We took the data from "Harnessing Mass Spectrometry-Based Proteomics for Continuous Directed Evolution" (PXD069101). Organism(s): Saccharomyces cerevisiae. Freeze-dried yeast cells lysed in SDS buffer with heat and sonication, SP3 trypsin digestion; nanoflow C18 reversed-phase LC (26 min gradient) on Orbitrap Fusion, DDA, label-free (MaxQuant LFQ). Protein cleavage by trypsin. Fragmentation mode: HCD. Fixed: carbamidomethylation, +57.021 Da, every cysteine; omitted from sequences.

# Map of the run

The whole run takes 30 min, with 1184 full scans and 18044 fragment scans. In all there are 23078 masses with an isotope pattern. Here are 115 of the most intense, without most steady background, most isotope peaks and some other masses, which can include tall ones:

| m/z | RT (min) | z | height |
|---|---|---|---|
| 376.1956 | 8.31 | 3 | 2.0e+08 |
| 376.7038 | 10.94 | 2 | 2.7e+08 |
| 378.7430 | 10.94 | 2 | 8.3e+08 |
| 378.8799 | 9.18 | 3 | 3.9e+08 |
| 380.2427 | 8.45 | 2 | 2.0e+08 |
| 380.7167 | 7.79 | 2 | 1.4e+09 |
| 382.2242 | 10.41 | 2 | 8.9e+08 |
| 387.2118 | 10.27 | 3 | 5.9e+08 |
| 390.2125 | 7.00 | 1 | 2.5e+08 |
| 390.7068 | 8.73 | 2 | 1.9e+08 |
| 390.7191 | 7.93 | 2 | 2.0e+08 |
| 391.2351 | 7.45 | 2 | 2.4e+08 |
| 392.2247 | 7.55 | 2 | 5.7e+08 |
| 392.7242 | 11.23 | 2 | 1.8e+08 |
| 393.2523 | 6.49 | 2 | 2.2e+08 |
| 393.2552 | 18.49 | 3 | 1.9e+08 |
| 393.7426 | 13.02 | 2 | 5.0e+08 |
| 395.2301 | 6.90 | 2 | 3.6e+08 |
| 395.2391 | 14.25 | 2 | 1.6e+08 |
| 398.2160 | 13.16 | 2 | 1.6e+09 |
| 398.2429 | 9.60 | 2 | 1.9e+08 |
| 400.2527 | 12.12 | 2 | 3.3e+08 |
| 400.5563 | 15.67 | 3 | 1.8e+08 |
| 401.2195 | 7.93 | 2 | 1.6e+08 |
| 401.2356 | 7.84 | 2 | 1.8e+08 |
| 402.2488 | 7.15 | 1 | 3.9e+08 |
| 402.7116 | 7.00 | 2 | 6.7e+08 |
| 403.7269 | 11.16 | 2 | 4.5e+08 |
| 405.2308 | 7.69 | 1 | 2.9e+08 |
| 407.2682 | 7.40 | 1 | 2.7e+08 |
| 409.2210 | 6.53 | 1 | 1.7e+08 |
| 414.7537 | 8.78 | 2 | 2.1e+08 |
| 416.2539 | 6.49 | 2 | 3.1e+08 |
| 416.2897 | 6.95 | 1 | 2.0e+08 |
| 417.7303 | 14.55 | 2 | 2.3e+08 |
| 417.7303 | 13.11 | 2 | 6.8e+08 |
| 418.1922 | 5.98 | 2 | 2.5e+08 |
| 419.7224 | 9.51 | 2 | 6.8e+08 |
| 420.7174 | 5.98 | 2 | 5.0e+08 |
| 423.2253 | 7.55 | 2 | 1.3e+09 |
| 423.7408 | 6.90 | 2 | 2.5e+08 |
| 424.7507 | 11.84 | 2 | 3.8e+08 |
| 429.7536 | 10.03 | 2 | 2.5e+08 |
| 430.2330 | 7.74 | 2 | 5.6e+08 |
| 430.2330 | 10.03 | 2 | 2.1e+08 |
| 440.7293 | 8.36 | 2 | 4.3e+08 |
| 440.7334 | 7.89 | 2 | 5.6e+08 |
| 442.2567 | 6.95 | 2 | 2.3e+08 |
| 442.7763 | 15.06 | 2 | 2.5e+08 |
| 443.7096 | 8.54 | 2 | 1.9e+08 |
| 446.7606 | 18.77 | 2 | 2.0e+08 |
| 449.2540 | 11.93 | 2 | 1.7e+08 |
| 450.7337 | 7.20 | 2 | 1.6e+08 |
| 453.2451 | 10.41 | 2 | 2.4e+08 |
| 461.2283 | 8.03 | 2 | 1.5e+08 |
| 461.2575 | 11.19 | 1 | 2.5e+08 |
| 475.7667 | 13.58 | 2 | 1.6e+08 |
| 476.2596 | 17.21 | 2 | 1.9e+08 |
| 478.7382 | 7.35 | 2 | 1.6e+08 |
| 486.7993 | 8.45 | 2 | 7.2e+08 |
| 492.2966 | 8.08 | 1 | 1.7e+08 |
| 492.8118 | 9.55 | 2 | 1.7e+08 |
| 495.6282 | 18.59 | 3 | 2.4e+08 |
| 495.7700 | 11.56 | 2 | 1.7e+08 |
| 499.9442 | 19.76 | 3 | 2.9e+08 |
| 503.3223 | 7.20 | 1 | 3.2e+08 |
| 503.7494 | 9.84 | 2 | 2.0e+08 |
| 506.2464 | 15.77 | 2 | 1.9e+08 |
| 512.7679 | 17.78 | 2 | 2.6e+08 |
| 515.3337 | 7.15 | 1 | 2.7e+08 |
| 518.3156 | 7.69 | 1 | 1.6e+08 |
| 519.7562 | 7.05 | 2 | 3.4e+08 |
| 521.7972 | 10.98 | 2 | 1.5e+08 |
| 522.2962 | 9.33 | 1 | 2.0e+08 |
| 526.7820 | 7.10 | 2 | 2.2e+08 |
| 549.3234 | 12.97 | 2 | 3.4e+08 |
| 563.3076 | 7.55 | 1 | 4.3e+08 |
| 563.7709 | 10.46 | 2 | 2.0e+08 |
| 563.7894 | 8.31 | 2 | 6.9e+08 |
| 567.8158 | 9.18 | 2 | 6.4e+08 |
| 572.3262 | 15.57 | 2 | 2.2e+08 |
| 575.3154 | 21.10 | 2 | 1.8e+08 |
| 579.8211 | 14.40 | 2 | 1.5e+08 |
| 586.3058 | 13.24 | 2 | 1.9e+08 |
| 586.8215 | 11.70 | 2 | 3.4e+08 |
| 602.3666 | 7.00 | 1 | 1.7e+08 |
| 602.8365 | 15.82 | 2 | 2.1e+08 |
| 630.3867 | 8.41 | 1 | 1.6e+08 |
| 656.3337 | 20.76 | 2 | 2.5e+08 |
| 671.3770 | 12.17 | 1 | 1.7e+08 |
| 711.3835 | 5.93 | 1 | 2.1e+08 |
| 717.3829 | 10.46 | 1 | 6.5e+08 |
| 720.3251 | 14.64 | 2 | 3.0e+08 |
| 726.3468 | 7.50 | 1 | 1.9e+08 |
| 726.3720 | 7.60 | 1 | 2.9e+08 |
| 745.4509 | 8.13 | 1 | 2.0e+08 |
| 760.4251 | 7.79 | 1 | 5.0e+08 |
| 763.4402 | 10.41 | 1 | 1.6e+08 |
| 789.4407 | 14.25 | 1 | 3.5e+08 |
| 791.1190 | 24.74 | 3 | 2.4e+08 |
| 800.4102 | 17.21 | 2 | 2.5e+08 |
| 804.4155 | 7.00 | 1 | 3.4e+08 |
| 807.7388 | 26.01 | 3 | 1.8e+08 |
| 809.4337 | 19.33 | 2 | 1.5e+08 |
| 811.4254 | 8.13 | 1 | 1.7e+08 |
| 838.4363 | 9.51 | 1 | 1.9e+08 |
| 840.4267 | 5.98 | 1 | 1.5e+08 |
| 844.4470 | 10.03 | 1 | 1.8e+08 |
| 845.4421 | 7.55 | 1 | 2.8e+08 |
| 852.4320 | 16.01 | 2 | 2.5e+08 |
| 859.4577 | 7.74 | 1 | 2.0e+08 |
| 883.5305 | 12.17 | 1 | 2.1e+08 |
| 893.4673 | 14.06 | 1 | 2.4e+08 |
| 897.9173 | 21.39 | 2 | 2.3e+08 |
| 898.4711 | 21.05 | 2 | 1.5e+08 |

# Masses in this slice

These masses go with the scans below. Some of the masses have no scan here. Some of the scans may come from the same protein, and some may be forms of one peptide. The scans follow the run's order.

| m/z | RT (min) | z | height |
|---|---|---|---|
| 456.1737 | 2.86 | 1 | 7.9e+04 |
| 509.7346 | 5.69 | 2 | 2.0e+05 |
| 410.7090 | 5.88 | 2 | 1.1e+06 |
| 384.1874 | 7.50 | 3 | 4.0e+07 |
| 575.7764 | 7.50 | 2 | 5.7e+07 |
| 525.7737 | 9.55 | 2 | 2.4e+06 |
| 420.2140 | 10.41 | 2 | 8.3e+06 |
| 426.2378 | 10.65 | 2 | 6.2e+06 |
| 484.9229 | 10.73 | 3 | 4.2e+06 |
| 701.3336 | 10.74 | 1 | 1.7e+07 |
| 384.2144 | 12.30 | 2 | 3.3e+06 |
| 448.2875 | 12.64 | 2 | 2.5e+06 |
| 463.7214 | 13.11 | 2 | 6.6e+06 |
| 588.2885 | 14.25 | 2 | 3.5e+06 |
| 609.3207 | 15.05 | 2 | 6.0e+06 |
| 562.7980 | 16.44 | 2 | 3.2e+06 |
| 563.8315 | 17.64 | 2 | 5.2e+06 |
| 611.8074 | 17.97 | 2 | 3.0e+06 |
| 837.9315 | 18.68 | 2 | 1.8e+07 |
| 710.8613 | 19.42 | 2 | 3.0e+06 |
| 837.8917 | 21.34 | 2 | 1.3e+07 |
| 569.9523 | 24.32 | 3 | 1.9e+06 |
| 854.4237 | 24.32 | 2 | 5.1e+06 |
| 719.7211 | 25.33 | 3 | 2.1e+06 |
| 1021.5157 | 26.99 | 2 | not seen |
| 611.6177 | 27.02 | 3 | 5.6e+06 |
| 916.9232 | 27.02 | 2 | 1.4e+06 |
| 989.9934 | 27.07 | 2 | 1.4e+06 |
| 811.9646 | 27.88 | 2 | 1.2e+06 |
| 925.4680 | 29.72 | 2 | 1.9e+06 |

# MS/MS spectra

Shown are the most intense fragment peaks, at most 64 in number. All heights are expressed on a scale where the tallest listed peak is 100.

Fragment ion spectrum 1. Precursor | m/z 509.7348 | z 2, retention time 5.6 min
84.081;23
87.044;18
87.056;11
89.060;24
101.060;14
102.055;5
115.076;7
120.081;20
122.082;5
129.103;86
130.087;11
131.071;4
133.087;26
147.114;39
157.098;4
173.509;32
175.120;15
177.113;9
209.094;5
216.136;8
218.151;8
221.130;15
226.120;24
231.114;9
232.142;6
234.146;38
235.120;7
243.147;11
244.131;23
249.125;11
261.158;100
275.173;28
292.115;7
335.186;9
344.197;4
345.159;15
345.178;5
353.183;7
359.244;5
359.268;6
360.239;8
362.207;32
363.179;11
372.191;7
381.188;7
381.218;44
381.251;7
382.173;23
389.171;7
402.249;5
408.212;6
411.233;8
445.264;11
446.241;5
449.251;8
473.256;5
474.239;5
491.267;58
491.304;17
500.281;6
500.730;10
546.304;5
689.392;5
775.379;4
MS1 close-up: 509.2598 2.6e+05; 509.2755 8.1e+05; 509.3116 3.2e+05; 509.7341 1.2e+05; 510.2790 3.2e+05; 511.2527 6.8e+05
What each peak is: 84.081 [imm K-NH3], 87.056 [imm N], 102.055 [a1], 175.120 [y1], 232.142 [y2], 360.239 [y3], 500.730 [precursor-H2O^2+], 546.304 [y5], 775.379 [y7]
Peptide: ENNDADKGR (high)

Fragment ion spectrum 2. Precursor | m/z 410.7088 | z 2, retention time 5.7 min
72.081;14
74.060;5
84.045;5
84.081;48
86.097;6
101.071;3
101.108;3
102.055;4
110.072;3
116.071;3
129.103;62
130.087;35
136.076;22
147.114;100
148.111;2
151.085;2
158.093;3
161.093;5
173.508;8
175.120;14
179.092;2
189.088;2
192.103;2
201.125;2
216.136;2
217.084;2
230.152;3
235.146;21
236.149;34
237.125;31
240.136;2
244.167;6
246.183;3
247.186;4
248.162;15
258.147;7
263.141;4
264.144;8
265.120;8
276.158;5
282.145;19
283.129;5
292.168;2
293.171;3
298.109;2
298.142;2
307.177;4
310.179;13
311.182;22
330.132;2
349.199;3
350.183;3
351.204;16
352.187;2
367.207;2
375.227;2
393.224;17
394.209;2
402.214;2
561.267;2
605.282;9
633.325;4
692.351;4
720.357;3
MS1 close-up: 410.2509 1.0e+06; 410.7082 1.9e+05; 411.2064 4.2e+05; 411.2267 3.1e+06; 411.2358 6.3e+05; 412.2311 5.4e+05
What each peak is: 72.081 [imm V], 84.045 [imm E-H2O], 84.081 [imm K-NH3], 101.108 [imm K], 102.055 [imm E], 129.103 [y1-H2O], 130.087 [y1-NH3], 147.114 [y1], 216.136 [b2], 258.147 [y2-H2O], 276.158 [y2], 330.132 [int(DDV)], 375.227 [y3], 605.282 [y5]
Peptide: SKDDVEK (high)

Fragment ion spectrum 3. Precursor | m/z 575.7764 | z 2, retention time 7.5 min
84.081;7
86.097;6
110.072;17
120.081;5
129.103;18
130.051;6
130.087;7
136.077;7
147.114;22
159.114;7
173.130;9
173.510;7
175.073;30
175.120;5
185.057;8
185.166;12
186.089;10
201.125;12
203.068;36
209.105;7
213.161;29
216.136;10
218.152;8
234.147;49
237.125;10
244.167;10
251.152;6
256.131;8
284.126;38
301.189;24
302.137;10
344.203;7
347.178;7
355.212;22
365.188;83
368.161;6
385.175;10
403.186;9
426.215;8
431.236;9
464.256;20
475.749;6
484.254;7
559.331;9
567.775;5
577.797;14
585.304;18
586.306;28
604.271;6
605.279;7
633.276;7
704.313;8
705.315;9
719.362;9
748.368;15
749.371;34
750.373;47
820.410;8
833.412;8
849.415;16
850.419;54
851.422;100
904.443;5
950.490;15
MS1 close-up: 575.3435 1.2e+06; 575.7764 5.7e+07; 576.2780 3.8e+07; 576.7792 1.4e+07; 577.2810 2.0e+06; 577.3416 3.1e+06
What each peak is: 84.081 [imm K-NH3], 110.072 [imm H], 129.103 [y1-H2O], 130.087 [y1-NH3], 136.077 [imm Y], 147.114 [y1], 175.073 [a2], 185.057 [b2-H2O], 201.125 [y2-NH3], 203.068 [b2], 218.152 [y2], 284.126 [b3-H2O], 302.137 [b3], 355.212 [y3], 368.161 [int(TEH)], 385.175 [b4-H2O], 403.186 [b4], 484.254 [y4], 585.304 [y5], 748.368 [y6], 849.415 [y7]
Peptide: DSVTYTEHAK (very high)

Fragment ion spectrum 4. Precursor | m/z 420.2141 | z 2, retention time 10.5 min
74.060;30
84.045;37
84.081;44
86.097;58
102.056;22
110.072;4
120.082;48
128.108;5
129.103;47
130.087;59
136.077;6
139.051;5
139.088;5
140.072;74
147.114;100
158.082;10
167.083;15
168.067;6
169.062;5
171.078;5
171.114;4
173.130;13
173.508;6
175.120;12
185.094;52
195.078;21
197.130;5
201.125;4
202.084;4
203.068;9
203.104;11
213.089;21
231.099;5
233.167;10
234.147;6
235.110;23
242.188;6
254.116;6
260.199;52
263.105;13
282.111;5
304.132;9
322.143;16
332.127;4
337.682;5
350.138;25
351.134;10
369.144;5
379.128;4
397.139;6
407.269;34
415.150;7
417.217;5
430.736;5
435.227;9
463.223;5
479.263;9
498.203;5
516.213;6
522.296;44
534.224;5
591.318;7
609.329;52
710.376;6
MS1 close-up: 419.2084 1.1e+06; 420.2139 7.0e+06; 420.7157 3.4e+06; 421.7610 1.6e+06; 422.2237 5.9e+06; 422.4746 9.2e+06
What each peak is: none
Peptide: no peptide assigned

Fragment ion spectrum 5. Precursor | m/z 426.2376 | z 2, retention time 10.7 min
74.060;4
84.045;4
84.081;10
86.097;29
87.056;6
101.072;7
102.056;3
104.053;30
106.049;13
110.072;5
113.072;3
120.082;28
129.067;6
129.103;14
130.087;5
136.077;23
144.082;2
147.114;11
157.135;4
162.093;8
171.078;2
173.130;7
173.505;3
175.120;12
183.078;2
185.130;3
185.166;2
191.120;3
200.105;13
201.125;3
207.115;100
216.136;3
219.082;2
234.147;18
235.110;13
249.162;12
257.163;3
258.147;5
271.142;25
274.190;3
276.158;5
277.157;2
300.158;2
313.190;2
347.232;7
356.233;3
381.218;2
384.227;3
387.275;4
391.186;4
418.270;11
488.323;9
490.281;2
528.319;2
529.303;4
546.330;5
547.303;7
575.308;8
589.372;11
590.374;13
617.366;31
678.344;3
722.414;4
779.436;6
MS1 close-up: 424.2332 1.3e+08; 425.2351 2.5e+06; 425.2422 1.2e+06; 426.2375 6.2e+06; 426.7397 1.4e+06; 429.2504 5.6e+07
What each peak is: 84.045 [imm Q-NH3], 84.081 [imm K-NH3], 86.097 [imm L/I], 101.072 [imm Q], 120.082 [imm F], 129.103 [y1-H2O], 130.087 [y1-NH3], 147.114 [y1], 157.135 [int(AI-CO)], 185.130 [int(AI)], 200.105 [int(AQ)], 201.125 [y4-NH3^2+], 207.115 [a2], 216.136 [y2-H2O], 234.147 [y2], 235.110 [b2], 271.142 [int(AQA)], 313.190 [int(QAI)], 347.232 [y3], 384.227 [int(AQAI)], 418.270 [y4], 528.319 [y5-H2O], 529.303 [y5-NH3], 546.330 [y5], 617.366 [y6]
Peptide: SFAQAISK (very high)

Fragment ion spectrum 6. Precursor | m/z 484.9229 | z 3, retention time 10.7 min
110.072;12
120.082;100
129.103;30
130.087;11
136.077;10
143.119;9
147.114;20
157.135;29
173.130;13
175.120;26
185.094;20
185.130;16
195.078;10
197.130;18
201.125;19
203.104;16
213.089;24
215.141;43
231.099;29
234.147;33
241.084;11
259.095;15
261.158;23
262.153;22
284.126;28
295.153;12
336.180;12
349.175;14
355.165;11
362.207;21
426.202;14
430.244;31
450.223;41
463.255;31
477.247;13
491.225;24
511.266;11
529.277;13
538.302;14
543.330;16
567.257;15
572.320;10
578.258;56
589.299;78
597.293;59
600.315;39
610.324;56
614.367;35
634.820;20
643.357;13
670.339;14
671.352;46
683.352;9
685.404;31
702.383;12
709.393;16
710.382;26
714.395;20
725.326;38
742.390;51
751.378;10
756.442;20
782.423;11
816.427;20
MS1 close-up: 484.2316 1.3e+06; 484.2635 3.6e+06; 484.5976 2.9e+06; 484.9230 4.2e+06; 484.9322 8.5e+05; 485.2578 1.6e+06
What each peak is: 110.072 [imm H], 157.135 [a2], 175.120 [y1], 185.130 [b2], 262.153 [y2], 295.153 [y5^2+], 477.247 [y8^2+], 589.299 [y5], 634.820 [y11^2+], 670.339 [y12^2+], 702.383 [y6], 751.378 [b7], 816.427 [y7]
Peptide: LATVDHNIPTESR (very high)

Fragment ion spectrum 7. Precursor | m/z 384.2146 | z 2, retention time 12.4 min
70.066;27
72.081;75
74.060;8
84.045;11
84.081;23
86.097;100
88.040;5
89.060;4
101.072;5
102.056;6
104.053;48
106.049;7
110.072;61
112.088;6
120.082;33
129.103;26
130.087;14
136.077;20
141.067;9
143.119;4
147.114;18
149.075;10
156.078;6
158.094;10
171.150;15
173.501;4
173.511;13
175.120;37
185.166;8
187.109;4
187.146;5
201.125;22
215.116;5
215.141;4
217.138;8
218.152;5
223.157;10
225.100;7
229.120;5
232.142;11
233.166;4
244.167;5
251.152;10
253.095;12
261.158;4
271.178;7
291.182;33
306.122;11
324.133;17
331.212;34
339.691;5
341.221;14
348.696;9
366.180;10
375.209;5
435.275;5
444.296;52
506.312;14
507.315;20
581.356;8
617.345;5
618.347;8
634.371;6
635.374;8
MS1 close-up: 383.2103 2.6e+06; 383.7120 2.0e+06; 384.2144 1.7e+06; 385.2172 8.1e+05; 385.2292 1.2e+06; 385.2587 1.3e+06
What each peak is: 72.081 [imm V], 86.097 [imm L/I], 88.040 [imm D], 110.072 [imm H], 112.088 [imm R-NH3], 158.094 [y1-NH3], 175.120 [y1], 215.116 [y2-NH3], 223.157 [int(HL-CO)], 225.100 [int(DH-CO)], 232.142 [y2], 251.152 [int(HL)], 253.095 [int(DH)], 291.182 [y5^2+], 306.122 [b3-H2O], 324.133 [b3], 331.212 [y3], 339.691 [y6-H2O^2+], 348.696 [y6^2+], 366.180 [int(DHL)], 375.209 [precursor-H2O^2+], 444.296 [y4], 581.356 [y5]
Peptide: ADHLVGR (very high)

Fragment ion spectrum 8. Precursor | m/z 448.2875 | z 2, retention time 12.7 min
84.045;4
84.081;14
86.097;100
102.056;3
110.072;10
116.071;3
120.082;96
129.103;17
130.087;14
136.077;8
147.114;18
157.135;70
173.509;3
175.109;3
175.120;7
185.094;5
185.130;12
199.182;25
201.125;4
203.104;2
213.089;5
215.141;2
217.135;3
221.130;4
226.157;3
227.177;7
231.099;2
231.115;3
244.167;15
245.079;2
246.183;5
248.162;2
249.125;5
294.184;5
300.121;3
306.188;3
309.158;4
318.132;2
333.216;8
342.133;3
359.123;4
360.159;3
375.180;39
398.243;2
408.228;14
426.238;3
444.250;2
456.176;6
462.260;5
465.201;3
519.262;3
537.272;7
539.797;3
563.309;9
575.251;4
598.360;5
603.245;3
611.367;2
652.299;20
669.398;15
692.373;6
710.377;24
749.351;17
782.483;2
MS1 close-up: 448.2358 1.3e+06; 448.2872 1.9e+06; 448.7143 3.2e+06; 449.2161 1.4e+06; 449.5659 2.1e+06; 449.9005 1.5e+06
What each peak is: 84.081 [imm K-NH3], 86.097 [imm L/I], 129.103 [y1-H2O], 130.087 [y1-NH3], 147.114 [y1], 199.182 [a2], 226.157 [y2-H2O], 227.177 [b2], 244.167 [y2], 598.360 [y6], 669.398 [y7], 782.483 [y8]
Peptide: LLAGPTVPK (very high)

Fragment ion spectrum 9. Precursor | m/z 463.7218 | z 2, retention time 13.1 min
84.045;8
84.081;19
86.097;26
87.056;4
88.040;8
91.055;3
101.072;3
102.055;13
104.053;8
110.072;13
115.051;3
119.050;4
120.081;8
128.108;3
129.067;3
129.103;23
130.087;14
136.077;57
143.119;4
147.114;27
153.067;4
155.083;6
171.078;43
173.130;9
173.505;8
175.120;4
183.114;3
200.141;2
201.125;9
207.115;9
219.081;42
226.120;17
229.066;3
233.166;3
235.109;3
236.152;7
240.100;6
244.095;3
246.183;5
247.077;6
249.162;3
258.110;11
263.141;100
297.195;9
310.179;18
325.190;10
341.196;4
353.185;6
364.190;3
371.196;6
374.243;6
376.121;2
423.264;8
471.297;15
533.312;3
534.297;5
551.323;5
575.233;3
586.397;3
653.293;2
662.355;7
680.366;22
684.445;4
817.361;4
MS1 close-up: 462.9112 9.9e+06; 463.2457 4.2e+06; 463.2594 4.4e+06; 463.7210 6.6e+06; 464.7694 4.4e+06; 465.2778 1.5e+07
What each peak is: 84.045 [imm E-H2O], 84.081 [imm K-NH3], 86.097 [imm L/I], 88.040 [a1], 101.072 [imm Q], 102.055 [imm E], 104.053 [imm M], 129.103 [y1-H2O], 130.087 [y1-NH3], 136.077 [imm Y], 147.114 [y1], 219.081 [a2], 229.066 [b2-H2O], 247.077 [b2], 310.179 [y2], 353.185 [int(EQL-H2O)], 371.196 [int(EQL)], 376.121 [b3], 423.264 [y3], 533.312 [y4-H2O], 534.297 [y4-NH3], 551.323 [y4], 662.355 [y5-H2O], 680.366 [y5]
Peptide: DMEQLYK (very high)

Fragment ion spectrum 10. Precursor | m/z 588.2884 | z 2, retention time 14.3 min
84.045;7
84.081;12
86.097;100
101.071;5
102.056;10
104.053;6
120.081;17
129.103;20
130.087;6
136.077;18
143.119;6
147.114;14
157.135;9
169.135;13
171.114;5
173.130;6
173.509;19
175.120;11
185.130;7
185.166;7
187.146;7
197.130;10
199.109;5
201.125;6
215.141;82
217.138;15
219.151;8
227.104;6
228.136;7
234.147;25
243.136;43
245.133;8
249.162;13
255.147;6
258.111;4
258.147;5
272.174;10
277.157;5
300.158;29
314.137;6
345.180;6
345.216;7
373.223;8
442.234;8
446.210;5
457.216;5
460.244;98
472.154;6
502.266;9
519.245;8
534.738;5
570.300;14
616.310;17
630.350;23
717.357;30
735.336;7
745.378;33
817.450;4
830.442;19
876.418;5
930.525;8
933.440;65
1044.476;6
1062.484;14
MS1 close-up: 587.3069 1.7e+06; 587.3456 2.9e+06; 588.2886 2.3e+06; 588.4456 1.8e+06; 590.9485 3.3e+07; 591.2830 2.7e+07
What each peak is: 84.045 [imm E-H2O], 84.081 [imm K-NH3], 86.097 [imm L/I], 102.056 [imm E], 104.053 [imm M], 129.103 [y1-H2O], 130.087 [y1-NH3], 143.119 [int(GL-CO)], 147.114 [y1], 171.114 [int(GL)], 199.109 [int(PE-CO)], 215.141 [a2], 227.104 [int(PE)], 234.147 [y2], 243.136 [b2], 300.158 [b3], 314.137 [int(PES)], 345.180 [y3-H2O], 442.234 [y4-H2O], 460.244 [y4], 630.350 [y6], 745.378 [y7], 876.418 [y8], 933.440 [y9], 1044.476 [y10-H2O], 1062.484 [y10]
Peptide: LEGMDGLPESK (very high)

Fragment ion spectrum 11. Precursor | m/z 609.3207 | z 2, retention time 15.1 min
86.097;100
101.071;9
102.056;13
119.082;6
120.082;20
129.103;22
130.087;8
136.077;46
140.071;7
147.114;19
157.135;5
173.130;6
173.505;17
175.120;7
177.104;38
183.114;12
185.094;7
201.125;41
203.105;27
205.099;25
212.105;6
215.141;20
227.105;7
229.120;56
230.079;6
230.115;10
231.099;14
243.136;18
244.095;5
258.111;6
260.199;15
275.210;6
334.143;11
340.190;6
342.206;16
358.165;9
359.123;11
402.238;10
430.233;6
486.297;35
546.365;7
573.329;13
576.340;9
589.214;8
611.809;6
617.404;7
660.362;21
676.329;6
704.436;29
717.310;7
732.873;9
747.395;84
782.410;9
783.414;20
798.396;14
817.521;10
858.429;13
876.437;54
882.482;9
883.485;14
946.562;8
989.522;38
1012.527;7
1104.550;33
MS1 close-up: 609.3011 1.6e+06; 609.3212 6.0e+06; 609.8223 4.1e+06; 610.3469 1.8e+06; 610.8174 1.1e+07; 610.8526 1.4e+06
What each peak is: 86.097 [imm L/I], 102.056 [imm E], 129.103 [y1-H2O], 130.087 [y1-NH3], 147.114 [y1], 185.094 [int(SP)], 201.125 [a2], 215.141 [int(LE-CO)], 227.105 [int(PE)], 229.120 [b2], 243.136 [int(LE)], 260.199 [y2], 340.190 [int(PEL)], 342.206 [b3], 358.165 [int(DLE)], 486.297 [y4], 573.329 [y5], 660.362 [y6], 747.395 [y7], 858.429 [y8-H2O], 876.437 [y8], 989.522 [y9], 1104.550 [y10]
Peptide: IDLESSSPELK (very high)

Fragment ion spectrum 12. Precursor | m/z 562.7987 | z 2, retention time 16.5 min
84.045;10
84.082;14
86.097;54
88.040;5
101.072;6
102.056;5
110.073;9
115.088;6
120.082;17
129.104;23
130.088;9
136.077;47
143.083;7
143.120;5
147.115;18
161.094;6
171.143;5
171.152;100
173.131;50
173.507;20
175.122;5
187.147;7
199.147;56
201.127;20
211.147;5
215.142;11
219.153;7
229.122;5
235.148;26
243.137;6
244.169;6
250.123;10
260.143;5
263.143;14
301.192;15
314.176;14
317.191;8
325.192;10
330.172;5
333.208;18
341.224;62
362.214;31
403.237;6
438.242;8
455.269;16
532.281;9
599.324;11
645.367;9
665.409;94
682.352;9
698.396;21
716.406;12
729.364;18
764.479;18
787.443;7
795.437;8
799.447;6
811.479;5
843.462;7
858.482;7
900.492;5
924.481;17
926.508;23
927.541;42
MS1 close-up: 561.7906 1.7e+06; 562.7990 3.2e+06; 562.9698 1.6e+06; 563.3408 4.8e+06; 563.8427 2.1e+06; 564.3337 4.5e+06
What each peak is: 84.045 [imm E-H2O], 84.082 [imm K-NH3], 86.097 [imm L/I], 88.040 [imm D], 102.056 [imm E], 129.104 [y1-H2O], 130.088 [y1-NH3], 136.077 [imm Y], 147.115 [y1], 173.131 [a2], 201.127 [b2], 330.172 [b3], 682.352 [y6], 795.437 [y7], 924.481 [y8]
Peptide: TVELGSDYLK (moderate)

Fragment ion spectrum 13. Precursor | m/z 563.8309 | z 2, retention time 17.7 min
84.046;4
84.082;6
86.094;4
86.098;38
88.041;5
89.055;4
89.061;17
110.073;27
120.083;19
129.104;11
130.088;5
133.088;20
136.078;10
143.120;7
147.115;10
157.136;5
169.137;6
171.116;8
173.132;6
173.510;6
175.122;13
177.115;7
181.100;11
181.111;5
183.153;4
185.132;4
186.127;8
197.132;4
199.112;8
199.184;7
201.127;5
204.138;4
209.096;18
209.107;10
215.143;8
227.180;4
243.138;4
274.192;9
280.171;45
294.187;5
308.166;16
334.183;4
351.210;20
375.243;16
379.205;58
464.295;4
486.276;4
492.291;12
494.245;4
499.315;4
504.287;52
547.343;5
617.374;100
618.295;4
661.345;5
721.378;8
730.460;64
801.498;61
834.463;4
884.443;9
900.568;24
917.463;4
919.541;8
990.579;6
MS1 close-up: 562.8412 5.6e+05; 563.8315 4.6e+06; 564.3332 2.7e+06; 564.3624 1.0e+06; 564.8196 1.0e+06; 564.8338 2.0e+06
What each peak is: 84.046 [imm E-H2O], 86.098 [imm L/I], 143.120 [int(VA-CO)], 157.136 [int(AL-CO)], 169.137 [int(PV-CO)], 171.116 [int(VA)], 173.132 [int(TV-CO)], 175.122 [y1], 185.132 [int(AL)], 197.132 [int(PV)], 199.112 [a2], 199.184 [int(LI-CO)], 201.127 [int(TV)], 209.096 [b2-H2O], 215.143 [int(IE-CO)], 227.180 [int(LI)], 243.138 [int(IE)], 274.192 [y2], 308.166 [b3-H2O], 375.243 [y3], 379.205 [b4-H2O], 486.276 [y4-H2O], 492.291 [b5-H2O], 499.315 [y9^2+], 504.287 [y4], 617.374 [y5], 730.460 [y6], 801.498 [y7], 900.568 [y8]
Peptide: EPVALIETVR (very high)

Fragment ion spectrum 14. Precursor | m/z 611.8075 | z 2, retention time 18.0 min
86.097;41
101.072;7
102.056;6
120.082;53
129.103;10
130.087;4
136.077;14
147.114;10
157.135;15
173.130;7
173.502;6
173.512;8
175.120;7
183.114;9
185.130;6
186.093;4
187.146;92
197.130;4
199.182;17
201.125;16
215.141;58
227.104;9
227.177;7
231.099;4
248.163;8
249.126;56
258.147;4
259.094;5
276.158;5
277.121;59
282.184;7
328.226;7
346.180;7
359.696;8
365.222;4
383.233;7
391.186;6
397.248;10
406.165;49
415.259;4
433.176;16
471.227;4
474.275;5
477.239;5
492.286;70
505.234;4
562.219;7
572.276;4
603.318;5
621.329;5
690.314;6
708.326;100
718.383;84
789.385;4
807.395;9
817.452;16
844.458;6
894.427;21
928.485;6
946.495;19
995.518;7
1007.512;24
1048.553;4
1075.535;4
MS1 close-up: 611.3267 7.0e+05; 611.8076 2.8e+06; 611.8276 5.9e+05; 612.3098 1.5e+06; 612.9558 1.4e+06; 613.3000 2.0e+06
What each peak is: 102.056 [imm E], 120.082 [imm F], 129.103 [y1-H2O], 130.087 [y1-NH3], 147.114 [y1], 197.130 [int(VP)], 227.104 [int(PE)], 231.099 [int(EE-CO)], 248.163 [y2], 249.126 [a2], 259.094 [int(EE)], 277.121 [b2], 346.180 [int(PFT)], 359.696 [y6^2+], 406.165 [b3], 471.227 [int(PEPF)], 474.275 [y4-H2O], 477.239 [a4], 492.286 [y4], 505.234 [b4], 572.276 [int(PEPFT)], 603.318 [y5-H2O], 621.329 [y5], 718.383 [y6], 817.452 [y7], 928.485 [y8-H2O], 946.495 [y8], 1075.535 [y9]
Peptide: FEEVPEPFTK (very high)
Another precursor seems to contribute: TLLSVPGYDEK, charge 2, m/z 611.33; its peaks: 215.141 [b2], 276.158 [y2], 328.226 [b3], 391.186 [y3], 415.259 [b4], 708.326 [y6], 807.395 [y7], 894.427 [y8], 1007.512 [y9]

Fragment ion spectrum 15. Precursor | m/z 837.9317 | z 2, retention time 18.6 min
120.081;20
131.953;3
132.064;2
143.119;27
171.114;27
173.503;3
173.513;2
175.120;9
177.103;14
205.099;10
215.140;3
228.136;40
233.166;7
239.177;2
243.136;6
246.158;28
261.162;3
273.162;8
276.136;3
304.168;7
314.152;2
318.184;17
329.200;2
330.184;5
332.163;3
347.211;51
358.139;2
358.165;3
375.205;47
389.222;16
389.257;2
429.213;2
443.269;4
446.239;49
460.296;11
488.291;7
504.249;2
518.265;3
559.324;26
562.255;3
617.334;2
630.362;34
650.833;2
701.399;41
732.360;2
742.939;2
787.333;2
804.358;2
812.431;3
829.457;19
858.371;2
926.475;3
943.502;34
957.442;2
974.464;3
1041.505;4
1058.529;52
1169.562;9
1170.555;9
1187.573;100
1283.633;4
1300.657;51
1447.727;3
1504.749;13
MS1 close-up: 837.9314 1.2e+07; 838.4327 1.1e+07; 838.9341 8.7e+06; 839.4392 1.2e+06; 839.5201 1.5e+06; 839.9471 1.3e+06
What each peak is: 120.081 [imm F], 143.119 [a2], 171.114 [b2], 175.120 [y1], 177.103 [int(GF-CO)], 205.099 [int(GF)], 215.140 [int(IE-CO)], 228.136 [b3], 233.166 [int(FI-CO)], 243.136 [int(IE)], 246.158 [y2], 261.162 [int(FI)], 304.168 [int(VGF)], 318.184 [int(GFI)], 347.211 [a4], 358.139 [int(DNQ)], 358.165 [int(IED)], 375.205 [b4], 429.213 [y4-NH3], 446.239 [y4], 460.296 [a5], 488.291 [b5], 559.324 [y5], 617.334 [b6], 630.362 [y6], 650.833 [y12^2+], 701.399 [y7], 732.360 [b7], 812.431 [y8-NH3], 829.457 [y8], 926.475 [y9-NH3], 943.502 [y9], 957.442 [b9-NH3], 974.464 [b9], 1041.505 [y10-NH3], 1058.529 [y10], 1169.562 [y11-H2O], 1170.555 [y11-NH3], 1187.573 [y11], 1283.633 [b13-NH3], 1300.657 [b13], 1447.727 [y13], 1504.749 [y14]
Peptide: AVGFIEDNQAAIAEAR (very high)

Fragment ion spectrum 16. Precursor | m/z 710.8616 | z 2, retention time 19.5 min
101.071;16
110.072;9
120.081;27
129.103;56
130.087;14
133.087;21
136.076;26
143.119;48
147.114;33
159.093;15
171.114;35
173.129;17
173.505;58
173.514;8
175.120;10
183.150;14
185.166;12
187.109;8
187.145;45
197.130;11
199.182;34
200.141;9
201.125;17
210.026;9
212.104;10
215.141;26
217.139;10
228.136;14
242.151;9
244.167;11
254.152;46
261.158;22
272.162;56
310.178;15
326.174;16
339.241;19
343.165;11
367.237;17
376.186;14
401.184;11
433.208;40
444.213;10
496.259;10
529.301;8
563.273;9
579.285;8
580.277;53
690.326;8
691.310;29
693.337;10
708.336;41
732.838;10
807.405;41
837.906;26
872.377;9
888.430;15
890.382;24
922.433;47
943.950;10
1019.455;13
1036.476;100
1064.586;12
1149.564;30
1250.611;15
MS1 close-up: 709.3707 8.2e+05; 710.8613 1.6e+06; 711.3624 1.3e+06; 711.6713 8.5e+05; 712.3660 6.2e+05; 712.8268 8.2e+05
What each peak is: 101.071 [imm Q], 120.081 [imm F], 129.103 [y1-H2O], 130.087 [y1-NH3], 143.119 [a2], 147.114 [y1], 171.114 [b2], 187.109 [y2-NH3], 187.145 [int(LT-CO)], 197.130 [int(LT-H2O)], 200.141 [int(LN-CO)], 215.141 [int(LT)], 228.136 [int(LN)], 244.167 [a3], 254.152 [b3-H2O], 261.158 [y3], 272.162 [b3], 343.165 [int(LND)], 367.237 [b4-H2O], 376.186 [y4], 433.208 [y5], 444.213 [int(TLND)], 580.277 [y6], 690.326 [y7-H2O], 691.310 [y7-NH3], 708.336 [y7], 807.405 [y8], 922.433 [y9], 1019.455 [y10-NH3], 1036.476 [y10], 1149.564 [y11], 1250.611 [y12]
Peptide: GLTLNDVQFGDGGK (very high)

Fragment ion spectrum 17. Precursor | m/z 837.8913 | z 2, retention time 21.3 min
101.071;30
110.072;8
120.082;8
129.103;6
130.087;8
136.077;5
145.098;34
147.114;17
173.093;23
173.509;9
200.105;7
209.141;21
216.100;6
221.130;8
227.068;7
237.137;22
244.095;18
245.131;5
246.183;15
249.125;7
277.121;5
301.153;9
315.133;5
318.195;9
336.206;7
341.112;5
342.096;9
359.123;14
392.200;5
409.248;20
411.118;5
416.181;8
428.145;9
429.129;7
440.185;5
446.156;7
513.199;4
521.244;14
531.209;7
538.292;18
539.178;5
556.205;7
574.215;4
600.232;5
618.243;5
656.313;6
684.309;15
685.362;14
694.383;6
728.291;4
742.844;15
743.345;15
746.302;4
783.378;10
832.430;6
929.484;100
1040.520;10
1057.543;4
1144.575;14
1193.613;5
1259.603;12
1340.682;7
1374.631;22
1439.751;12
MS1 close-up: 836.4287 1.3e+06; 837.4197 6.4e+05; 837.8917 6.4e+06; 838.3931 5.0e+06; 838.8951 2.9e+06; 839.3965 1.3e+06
What each peak is: 101.071 [imm Q], 120.082 [imm F], 129.103 [y1-H2O], 130.087 [y1-NH3], 136.077 [imm Y], 145.098 [a2], 147.114 [y1], 173.093 [b2], 200.105 [int(AQ)], 216.100 [int(SQ)], 244.095 [int(QD)], 245.131 [int(PF)], 246.183 [y2], 249.125 [int(FE-CO)], 277.121 [int(FE)], 301.153 [b3], 315.133 [int(AQD)], 359.123 [int(QDD)], 392.200 [int(PFF)], 409.248 [y3], 416.181 [b4], 440.185 [int(FEY)], 446.156 [int(QDDS)], 513.199 [b5-H2O], 521.244 [int(PFFE)], 531.209 [b5], 538.292 [y4], 600.232 [b6-H2O], 618.243 [b6], 684.309 [int(PFFEY)], 685.362 [y5], 728.291 [b7-H2O], 742.844 [y12-H2O^2+], 743.345 [y12-H2O^2+ iso1], 746.302 [b7], 783.378 [int(PFFEYV)], 832.430 [y6], 929.484 [y7], 1040.520 [y8-NH3], 1057.543 [y8], 1144.575 [y9], 1259.603 [y10], 1374.631 [y11]
Peptide: TAQDDSQPFFEYVK (very high)

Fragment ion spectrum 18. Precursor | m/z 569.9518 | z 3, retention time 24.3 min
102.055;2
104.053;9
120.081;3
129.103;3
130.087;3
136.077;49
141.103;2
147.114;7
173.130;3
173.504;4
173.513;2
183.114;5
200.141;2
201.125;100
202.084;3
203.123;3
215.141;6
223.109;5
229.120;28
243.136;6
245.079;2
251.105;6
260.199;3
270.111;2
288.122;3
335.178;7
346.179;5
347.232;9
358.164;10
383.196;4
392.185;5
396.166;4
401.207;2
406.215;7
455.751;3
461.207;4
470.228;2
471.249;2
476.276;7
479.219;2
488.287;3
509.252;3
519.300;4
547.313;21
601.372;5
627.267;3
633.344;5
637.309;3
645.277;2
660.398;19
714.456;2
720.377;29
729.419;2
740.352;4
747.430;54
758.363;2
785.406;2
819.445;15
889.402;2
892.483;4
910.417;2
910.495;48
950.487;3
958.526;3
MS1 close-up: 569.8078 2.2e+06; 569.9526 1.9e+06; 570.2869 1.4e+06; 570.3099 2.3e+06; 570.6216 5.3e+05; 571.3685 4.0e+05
What each peak is: 102.055 [imm E], 104.053 [imm M], 129.103 [y1-H2O], 130.087 [y1-NH3], 147.114 [y1], 215.141 [a2], 243.136 [b2], 270.111 [int(EGT-H2O)], 288.122 [int(EGT)], 335.178 [y3], 358.164 [b3], 401.207 [int(IEGT)], 406.215 [y4], 471.249 [b4], 519.300 [y5], 633.344 [y6], 720.377 [y7], 740.352 [b7-H2O], 758.363 [b7], 819.445 [y8], 889.402 [b8], 950.487 [y9]
Peptide: IEDIEGTMVSNLAGMK (very high)
Another precursor seems to contribute: DLYSLAESIK, charge 2, m/z 569.81; its peaks: 229.120 [b2], 260.199 [y2], 347.232 [y3], 392.185 [b3], 476.276 [y4], 479.219 [b4], 547.313 [y5], 660.398 [y6], 747.430 [y7], 910.495 [y8]

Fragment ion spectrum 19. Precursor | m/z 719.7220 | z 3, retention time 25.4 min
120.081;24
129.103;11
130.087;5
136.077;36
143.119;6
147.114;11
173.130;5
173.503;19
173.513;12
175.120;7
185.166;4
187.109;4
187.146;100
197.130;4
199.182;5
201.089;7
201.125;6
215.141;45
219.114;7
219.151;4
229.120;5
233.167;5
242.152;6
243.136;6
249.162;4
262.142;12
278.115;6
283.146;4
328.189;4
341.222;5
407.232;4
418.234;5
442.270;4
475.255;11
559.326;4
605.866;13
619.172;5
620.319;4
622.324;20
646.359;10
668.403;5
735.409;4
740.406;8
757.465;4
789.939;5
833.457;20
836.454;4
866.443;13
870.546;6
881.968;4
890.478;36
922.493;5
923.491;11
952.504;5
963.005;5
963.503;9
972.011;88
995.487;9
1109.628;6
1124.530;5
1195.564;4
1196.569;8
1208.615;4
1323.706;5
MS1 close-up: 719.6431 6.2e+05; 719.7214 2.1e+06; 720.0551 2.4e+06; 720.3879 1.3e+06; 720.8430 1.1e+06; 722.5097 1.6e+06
What each peak is: 120.081 [imm F], 129.103 [y1-H2O], 130.087 [y1-NH3], 136.077 [imm Y], 147.114 [y1], 187.109 [int(SV)], 187.146 [a2], 197.130 [b2-H2O], 215.141 [b2], 262.142 [y2], 278.115 [int(YN)], 418.234 [y4], 475.255 [y5], 622.324 [y6], 735.409 [y7], 740.406 [y14^2+], 789.939 [y15^2+], 833.457 [y16^2+], 836.454 [y8], 881.968 [y17-NH3^2+], 890.478 [y17^2+], 923.491 [y9], 963.005 [y18-H2O^2+], 963.503 [y18-NH3^2+], 972.011 [y18^2+], 1323.706 [y13]
Peptide: TLYNSVRPFGVSTIFGGVDK (very high)

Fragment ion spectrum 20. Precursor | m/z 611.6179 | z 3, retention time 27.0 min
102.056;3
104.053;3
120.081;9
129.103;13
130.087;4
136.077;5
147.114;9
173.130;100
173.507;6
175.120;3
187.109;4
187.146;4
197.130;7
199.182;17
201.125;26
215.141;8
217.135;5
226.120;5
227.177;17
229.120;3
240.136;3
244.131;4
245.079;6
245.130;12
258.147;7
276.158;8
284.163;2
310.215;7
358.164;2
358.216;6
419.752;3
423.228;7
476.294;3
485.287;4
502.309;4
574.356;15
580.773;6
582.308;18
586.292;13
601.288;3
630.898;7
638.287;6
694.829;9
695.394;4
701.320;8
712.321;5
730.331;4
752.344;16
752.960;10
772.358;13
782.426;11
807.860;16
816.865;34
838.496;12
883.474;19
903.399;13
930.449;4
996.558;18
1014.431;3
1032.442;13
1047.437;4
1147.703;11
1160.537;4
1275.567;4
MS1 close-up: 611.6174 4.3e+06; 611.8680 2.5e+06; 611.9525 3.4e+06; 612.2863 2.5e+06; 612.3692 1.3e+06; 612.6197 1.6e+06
What each peak is: 102.056 [imm E], 104.053 [imm M], 120.081 [imm F], 129.103 [y1-H2O], 130.087 [y1-NH3], 136.077 [imm Y], 147.114 [y1], 173.130 [a2], 201.125 [b2], 229.120 [int(DL)], 244.131 [int(DK)], 245.079 [int(ED)], 258.147 [y2-H2O], 276.158 [y2], 358.164 [int(LED)], 423.228 [y3], 580.773 [y9^2+], 586.292 [y4], 638.287 [y10^2+], 694.829 [y11^2+], 701.320 [y5], 752.344 [y12^2+], 772.358 [y6], 807.860 [y13-H2O^2+], 816.865 [y13^2+], 903.399 [y7], 930.449 [b8], 1014.431 [y8-H2O], 1032.442 [y8], 1160.537 [y9], 1275.567 [y10]
Peptide: SLEDLDKEMADYFEK (very high)

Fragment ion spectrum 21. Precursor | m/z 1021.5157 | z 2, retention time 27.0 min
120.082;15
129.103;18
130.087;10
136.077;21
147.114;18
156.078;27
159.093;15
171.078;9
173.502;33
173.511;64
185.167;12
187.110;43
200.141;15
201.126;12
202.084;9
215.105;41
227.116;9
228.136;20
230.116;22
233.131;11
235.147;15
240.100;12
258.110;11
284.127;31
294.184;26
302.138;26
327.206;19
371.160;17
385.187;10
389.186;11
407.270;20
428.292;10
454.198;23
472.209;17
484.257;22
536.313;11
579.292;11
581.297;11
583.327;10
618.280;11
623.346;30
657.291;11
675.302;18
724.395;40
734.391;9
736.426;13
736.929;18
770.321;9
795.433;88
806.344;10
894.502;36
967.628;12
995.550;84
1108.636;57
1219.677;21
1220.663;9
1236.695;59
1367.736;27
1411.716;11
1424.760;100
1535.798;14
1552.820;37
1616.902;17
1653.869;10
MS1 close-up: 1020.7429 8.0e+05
What each peak is: 120.082 [imm F], 129.103 [y1-H2O], 130.087 [y1-NH3], 147.114 [y1], 187.110 [a2], 201.126 [int(TV)], 215.105 [b2], 230.116 [int(TQ)], 284.127 [b3-H2O], 294.184 [y2], 302.138 [b3], 371.160 [b4-H2O], 407.270 [y3], 472.209 [b5-H2O], 536.313 [y4], 618.280 [b6], 623.346 [y5], 657.291 [b7-H2O], 675.302 [b7], 724.395 [y6], 795.433 [y7], 806.344 [b8], 894.502 [y8], 995.550 [y9], 1108.636 [y10], 1219.677 [y11-NH3], 1236.695 [y11], 1367.736 [y12], 1424.760 [y13], 1535.798 [y14-NH3], 1552.820 [y14], 1653.869 [y15]
Peptide: DVSSTQGMQLTVATSELFK (very high)

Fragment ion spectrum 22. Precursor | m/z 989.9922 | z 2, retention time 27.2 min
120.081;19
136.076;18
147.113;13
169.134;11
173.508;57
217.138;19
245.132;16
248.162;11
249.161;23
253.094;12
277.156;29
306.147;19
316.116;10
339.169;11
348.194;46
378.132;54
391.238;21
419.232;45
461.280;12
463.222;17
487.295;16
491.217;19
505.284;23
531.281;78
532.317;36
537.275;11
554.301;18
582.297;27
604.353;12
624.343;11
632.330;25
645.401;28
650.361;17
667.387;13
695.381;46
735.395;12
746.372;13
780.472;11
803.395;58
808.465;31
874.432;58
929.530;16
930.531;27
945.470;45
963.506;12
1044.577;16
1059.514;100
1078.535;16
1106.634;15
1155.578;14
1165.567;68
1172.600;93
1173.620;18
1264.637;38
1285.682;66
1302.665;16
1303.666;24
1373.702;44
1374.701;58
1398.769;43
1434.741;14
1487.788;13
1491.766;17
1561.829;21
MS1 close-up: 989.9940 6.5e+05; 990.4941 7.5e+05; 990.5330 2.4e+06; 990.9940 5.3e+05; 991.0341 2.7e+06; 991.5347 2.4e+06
What each peak is: 147.113 [y1], 217.138 [a2], 245.132 [b2], 391.238 [y3], 505.284 [y4], 604.353 [y5], 735.395 [y6], 963.506 [y8], 1078.535 [y9], 1165.567 [y10], 1264.637 [y11], 1434.741 [y13], 1491.766 [y14]
Peptide: IMDQGGLVSDDIMVNMIK (very high)

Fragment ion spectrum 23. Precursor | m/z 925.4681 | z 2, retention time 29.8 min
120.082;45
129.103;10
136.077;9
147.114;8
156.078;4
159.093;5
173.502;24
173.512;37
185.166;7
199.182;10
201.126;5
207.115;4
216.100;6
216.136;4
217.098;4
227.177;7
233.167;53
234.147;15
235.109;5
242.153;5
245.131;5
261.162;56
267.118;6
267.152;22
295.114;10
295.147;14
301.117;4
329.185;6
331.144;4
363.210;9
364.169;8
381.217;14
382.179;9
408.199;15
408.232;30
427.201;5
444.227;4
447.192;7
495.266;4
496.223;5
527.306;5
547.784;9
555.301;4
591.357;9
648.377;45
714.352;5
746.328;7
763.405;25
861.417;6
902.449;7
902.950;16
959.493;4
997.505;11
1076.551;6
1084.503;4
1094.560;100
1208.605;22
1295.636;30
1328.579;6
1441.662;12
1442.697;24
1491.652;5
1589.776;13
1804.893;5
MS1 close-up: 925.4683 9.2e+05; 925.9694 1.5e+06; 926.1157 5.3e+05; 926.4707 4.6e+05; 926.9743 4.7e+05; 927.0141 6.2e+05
What each peak is: 120.082 [imm F], 129.103 [y1-H2O], 136.077 [imm Y], 147.114 [y1], 207.115 [int(FS-CO)], 216.136 [y2-H2O], 217.098 [int(FS-H2O)], 233.167 [a2], 234.147 [y2], 235.109 [int(FS)], 261.162 [b2], 267.152 [int(FF-CO)], 295.147 [int(FF)], 363.210 [y3-H2O], 364.169 [int(FFS-H2O)], 381.217 [y3], 382.179 [int(FFS)], 408.232 [b3], 447.192 [int(PAYD)], 495.266 [int(IFFS)], 496.223 [int(FFSN)], 527.306 [a4], 547.784 [y10^2+], 555.301 [b4], 591.357 [y5], 648.377 [y6], 763.405 [y7], 997.505 [y9], 1076.551 [y10-H2O], 1094.560 [y10], 1208.605 [y11], 1295.636 [y12], 1442.697 [y13], 1589.776 [y14]
Peptide: FIFFSNPAYDGPLFSK (very high)

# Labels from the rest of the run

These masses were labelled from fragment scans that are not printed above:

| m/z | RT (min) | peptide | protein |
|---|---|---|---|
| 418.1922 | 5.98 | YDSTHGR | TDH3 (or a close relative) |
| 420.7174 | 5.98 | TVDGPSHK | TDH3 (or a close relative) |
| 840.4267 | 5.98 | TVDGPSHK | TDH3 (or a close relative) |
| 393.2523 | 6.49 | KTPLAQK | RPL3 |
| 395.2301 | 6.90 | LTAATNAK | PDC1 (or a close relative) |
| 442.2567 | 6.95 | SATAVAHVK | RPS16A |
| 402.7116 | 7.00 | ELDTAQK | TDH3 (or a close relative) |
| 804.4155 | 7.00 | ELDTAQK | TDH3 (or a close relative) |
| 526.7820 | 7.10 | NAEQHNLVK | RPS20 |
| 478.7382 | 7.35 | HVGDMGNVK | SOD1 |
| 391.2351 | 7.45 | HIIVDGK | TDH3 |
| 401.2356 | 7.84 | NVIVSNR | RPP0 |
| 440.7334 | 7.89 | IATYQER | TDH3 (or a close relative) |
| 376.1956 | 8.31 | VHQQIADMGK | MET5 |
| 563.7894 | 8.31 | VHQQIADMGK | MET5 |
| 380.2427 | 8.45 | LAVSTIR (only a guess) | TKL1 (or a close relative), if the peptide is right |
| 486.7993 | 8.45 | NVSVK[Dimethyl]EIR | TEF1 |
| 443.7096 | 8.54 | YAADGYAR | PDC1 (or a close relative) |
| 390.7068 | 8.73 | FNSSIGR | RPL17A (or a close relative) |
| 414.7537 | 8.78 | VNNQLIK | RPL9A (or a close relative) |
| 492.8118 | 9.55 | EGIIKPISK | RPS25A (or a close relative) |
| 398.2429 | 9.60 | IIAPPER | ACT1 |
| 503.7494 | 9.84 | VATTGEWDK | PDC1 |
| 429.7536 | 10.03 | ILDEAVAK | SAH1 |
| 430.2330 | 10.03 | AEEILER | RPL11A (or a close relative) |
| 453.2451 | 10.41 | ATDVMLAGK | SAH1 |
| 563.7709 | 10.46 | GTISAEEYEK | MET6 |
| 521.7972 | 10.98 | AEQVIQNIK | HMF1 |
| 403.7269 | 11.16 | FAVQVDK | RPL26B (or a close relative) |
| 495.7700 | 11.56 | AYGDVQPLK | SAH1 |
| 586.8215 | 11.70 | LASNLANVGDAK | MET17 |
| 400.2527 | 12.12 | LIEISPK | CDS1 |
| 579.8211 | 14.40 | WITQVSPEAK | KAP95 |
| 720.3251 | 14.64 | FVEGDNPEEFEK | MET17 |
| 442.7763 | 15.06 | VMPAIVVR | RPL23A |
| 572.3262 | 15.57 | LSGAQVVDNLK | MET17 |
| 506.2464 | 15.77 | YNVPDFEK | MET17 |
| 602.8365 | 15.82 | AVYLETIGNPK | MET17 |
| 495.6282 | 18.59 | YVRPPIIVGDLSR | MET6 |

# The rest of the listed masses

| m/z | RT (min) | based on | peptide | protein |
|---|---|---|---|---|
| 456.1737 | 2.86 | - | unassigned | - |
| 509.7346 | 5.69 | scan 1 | ENNDADKGR | RIP1 |
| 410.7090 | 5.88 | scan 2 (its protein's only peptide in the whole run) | SKDDVEK | YRB2 (or a close relative) (rests on one peptide) |
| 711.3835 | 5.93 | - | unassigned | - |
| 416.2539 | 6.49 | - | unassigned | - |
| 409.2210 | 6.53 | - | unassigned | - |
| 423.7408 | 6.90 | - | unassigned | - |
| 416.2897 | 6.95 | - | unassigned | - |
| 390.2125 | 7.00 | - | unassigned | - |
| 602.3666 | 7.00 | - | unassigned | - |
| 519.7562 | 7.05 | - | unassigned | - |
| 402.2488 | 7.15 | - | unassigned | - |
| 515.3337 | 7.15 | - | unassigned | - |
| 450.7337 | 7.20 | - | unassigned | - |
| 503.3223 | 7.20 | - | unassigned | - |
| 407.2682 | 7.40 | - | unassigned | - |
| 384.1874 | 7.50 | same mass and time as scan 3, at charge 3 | DSVTYTEHAK | HHF1 |
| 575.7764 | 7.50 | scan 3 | DSVTYTEHAK | HHF1 |
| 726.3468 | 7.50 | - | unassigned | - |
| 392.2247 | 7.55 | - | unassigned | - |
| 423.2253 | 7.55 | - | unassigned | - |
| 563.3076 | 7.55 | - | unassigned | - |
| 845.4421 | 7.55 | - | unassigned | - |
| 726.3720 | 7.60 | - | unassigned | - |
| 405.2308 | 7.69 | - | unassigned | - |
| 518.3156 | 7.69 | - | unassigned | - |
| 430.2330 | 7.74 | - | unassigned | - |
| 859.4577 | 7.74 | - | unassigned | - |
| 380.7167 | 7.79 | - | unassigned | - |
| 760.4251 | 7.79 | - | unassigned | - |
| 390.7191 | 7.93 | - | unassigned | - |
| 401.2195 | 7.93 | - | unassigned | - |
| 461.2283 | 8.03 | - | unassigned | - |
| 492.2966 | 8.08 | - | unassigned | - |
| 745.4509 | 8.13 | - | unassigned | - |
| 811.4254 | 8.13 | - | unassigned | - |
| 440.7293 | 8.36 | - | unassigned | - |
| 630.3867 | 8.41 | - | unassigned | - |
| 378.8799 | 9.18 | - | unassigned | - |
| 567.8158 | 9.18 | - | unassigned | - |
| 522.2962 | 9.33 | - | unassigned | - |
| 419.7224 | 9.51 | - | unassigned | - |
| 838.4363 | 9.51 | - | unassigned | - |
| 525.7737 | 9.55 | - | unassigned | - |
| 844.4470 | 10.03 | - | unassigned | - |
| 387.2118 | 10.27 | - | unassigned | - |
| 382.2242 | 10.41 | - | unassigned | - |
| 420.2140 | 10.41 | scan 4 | unassigned | - |
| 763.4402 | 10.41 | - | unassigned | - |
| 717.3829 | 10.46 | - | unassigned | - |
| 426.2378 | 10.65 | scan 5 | SFAQAISK | YPR148C |
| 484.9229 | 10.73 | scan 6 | LATVDHNIPTESR | LEU1 |
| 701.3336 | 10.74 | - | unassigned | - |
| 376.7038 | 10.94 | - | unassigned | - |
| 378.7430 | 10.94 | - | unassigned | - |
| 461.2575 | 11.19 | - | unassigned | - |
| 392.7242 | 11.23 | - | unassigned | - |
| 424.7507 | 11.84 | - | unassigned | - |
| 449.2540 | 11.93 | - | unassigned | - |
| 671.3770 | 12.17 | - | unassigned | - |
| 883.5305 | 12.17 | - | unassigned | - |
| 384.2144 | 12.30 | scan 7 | ADHLVGR | PFK2 |
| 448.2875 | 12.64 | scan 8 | LLAGPTVPK | GND2 |
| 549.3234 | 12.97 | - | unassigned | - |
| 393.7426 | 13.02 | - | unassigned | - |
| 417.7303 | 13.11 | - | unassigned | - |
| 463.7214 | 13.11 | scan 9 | DMEQLYK | YDL124W |
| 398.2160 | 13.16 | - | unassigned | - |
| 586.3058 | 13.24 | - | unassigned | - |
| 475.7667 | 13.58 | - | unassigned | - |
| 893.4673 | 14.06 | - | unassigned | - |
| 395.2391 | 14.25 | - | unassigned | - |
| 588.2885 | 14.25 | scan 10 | LEGMDGLPESK | YKR018C (or a close relative) |
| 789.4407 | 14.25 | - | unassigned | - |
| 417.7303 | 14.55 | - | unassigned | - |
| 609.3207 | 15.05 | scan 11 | IDLESSSPELK | RPS7B |
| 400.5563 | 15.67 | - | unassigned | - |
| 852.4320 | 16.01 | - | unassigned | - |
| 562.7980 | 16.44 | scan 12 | TVELGSDYLK (uncertain) | YMR099C, if the peptide is right |
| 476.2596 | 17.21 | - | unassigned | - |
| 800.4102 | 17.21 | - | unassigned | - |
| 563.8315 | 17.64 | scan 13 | EPVALIETVR | RPN2 |
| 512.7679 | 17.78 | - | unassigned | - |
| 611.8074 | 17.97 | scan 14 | FEEVPEPFTK | ADE16 |
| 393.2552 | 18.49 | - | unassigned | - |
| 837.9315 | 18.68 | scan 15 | AVGFIEDNQAAIAEAR | a variant or close relative of PFK2 |
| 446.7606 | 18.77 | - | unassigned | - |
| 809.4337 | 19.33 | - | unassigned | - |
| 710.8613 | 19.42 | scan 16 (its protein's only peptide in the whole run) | GLTLNDVQFGDGGK | EDC3 (rests on one peptide) |
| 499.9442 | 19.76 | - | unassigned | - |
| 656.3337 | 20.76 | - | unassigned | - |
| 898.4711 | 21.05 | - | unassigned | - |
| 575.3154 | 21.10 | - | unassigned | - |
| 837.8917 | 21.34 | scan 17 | TAQDDSQPFFEYVK | YDL124W |
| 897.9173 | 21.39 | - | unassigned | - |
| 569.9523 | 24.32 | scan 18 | IEDIEGTMVSNLAGMK | YMR099C |
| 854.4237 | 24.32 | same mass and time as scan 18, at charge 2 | IEDIEGTMVSNLAGMK | YMR099C |
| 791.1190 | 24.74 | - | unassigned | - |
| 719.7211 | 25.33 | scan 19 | TLYNSVRPFGVSTIFGGVDK | PRE10 |
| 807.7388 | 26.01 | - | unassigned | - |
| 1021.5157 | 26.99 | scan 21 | DVSSTQGMQLTVATSELFK | MVD1 |
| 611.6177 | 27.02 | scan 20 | SLEDLDKEMADYFEK | YRA1 |
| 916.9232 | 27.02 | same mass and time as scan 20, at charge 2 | SLEDLDKEMADYFEK | YRA1 |
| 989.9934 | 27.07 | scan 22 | IMDQGGLVSDDIMVNMIK | ADK1 |
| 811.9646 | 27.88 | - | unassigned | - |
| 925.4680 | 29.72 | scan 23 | FIFFSNPAYDGPLFSK | MCK1 |

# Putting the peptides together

- Scans 7 and 15: 2 peptides of ATP-dependent 6-phosphofructokinase subunit beta (PFK2, P16862) or of its close relatives.
- Scans 9 and 17: 2 peptides of NADPH-dependent alpha-keto amide reductase (YDL124W, Q07551). These scans cover residues 141-147 and 217-230 of its 312 residues.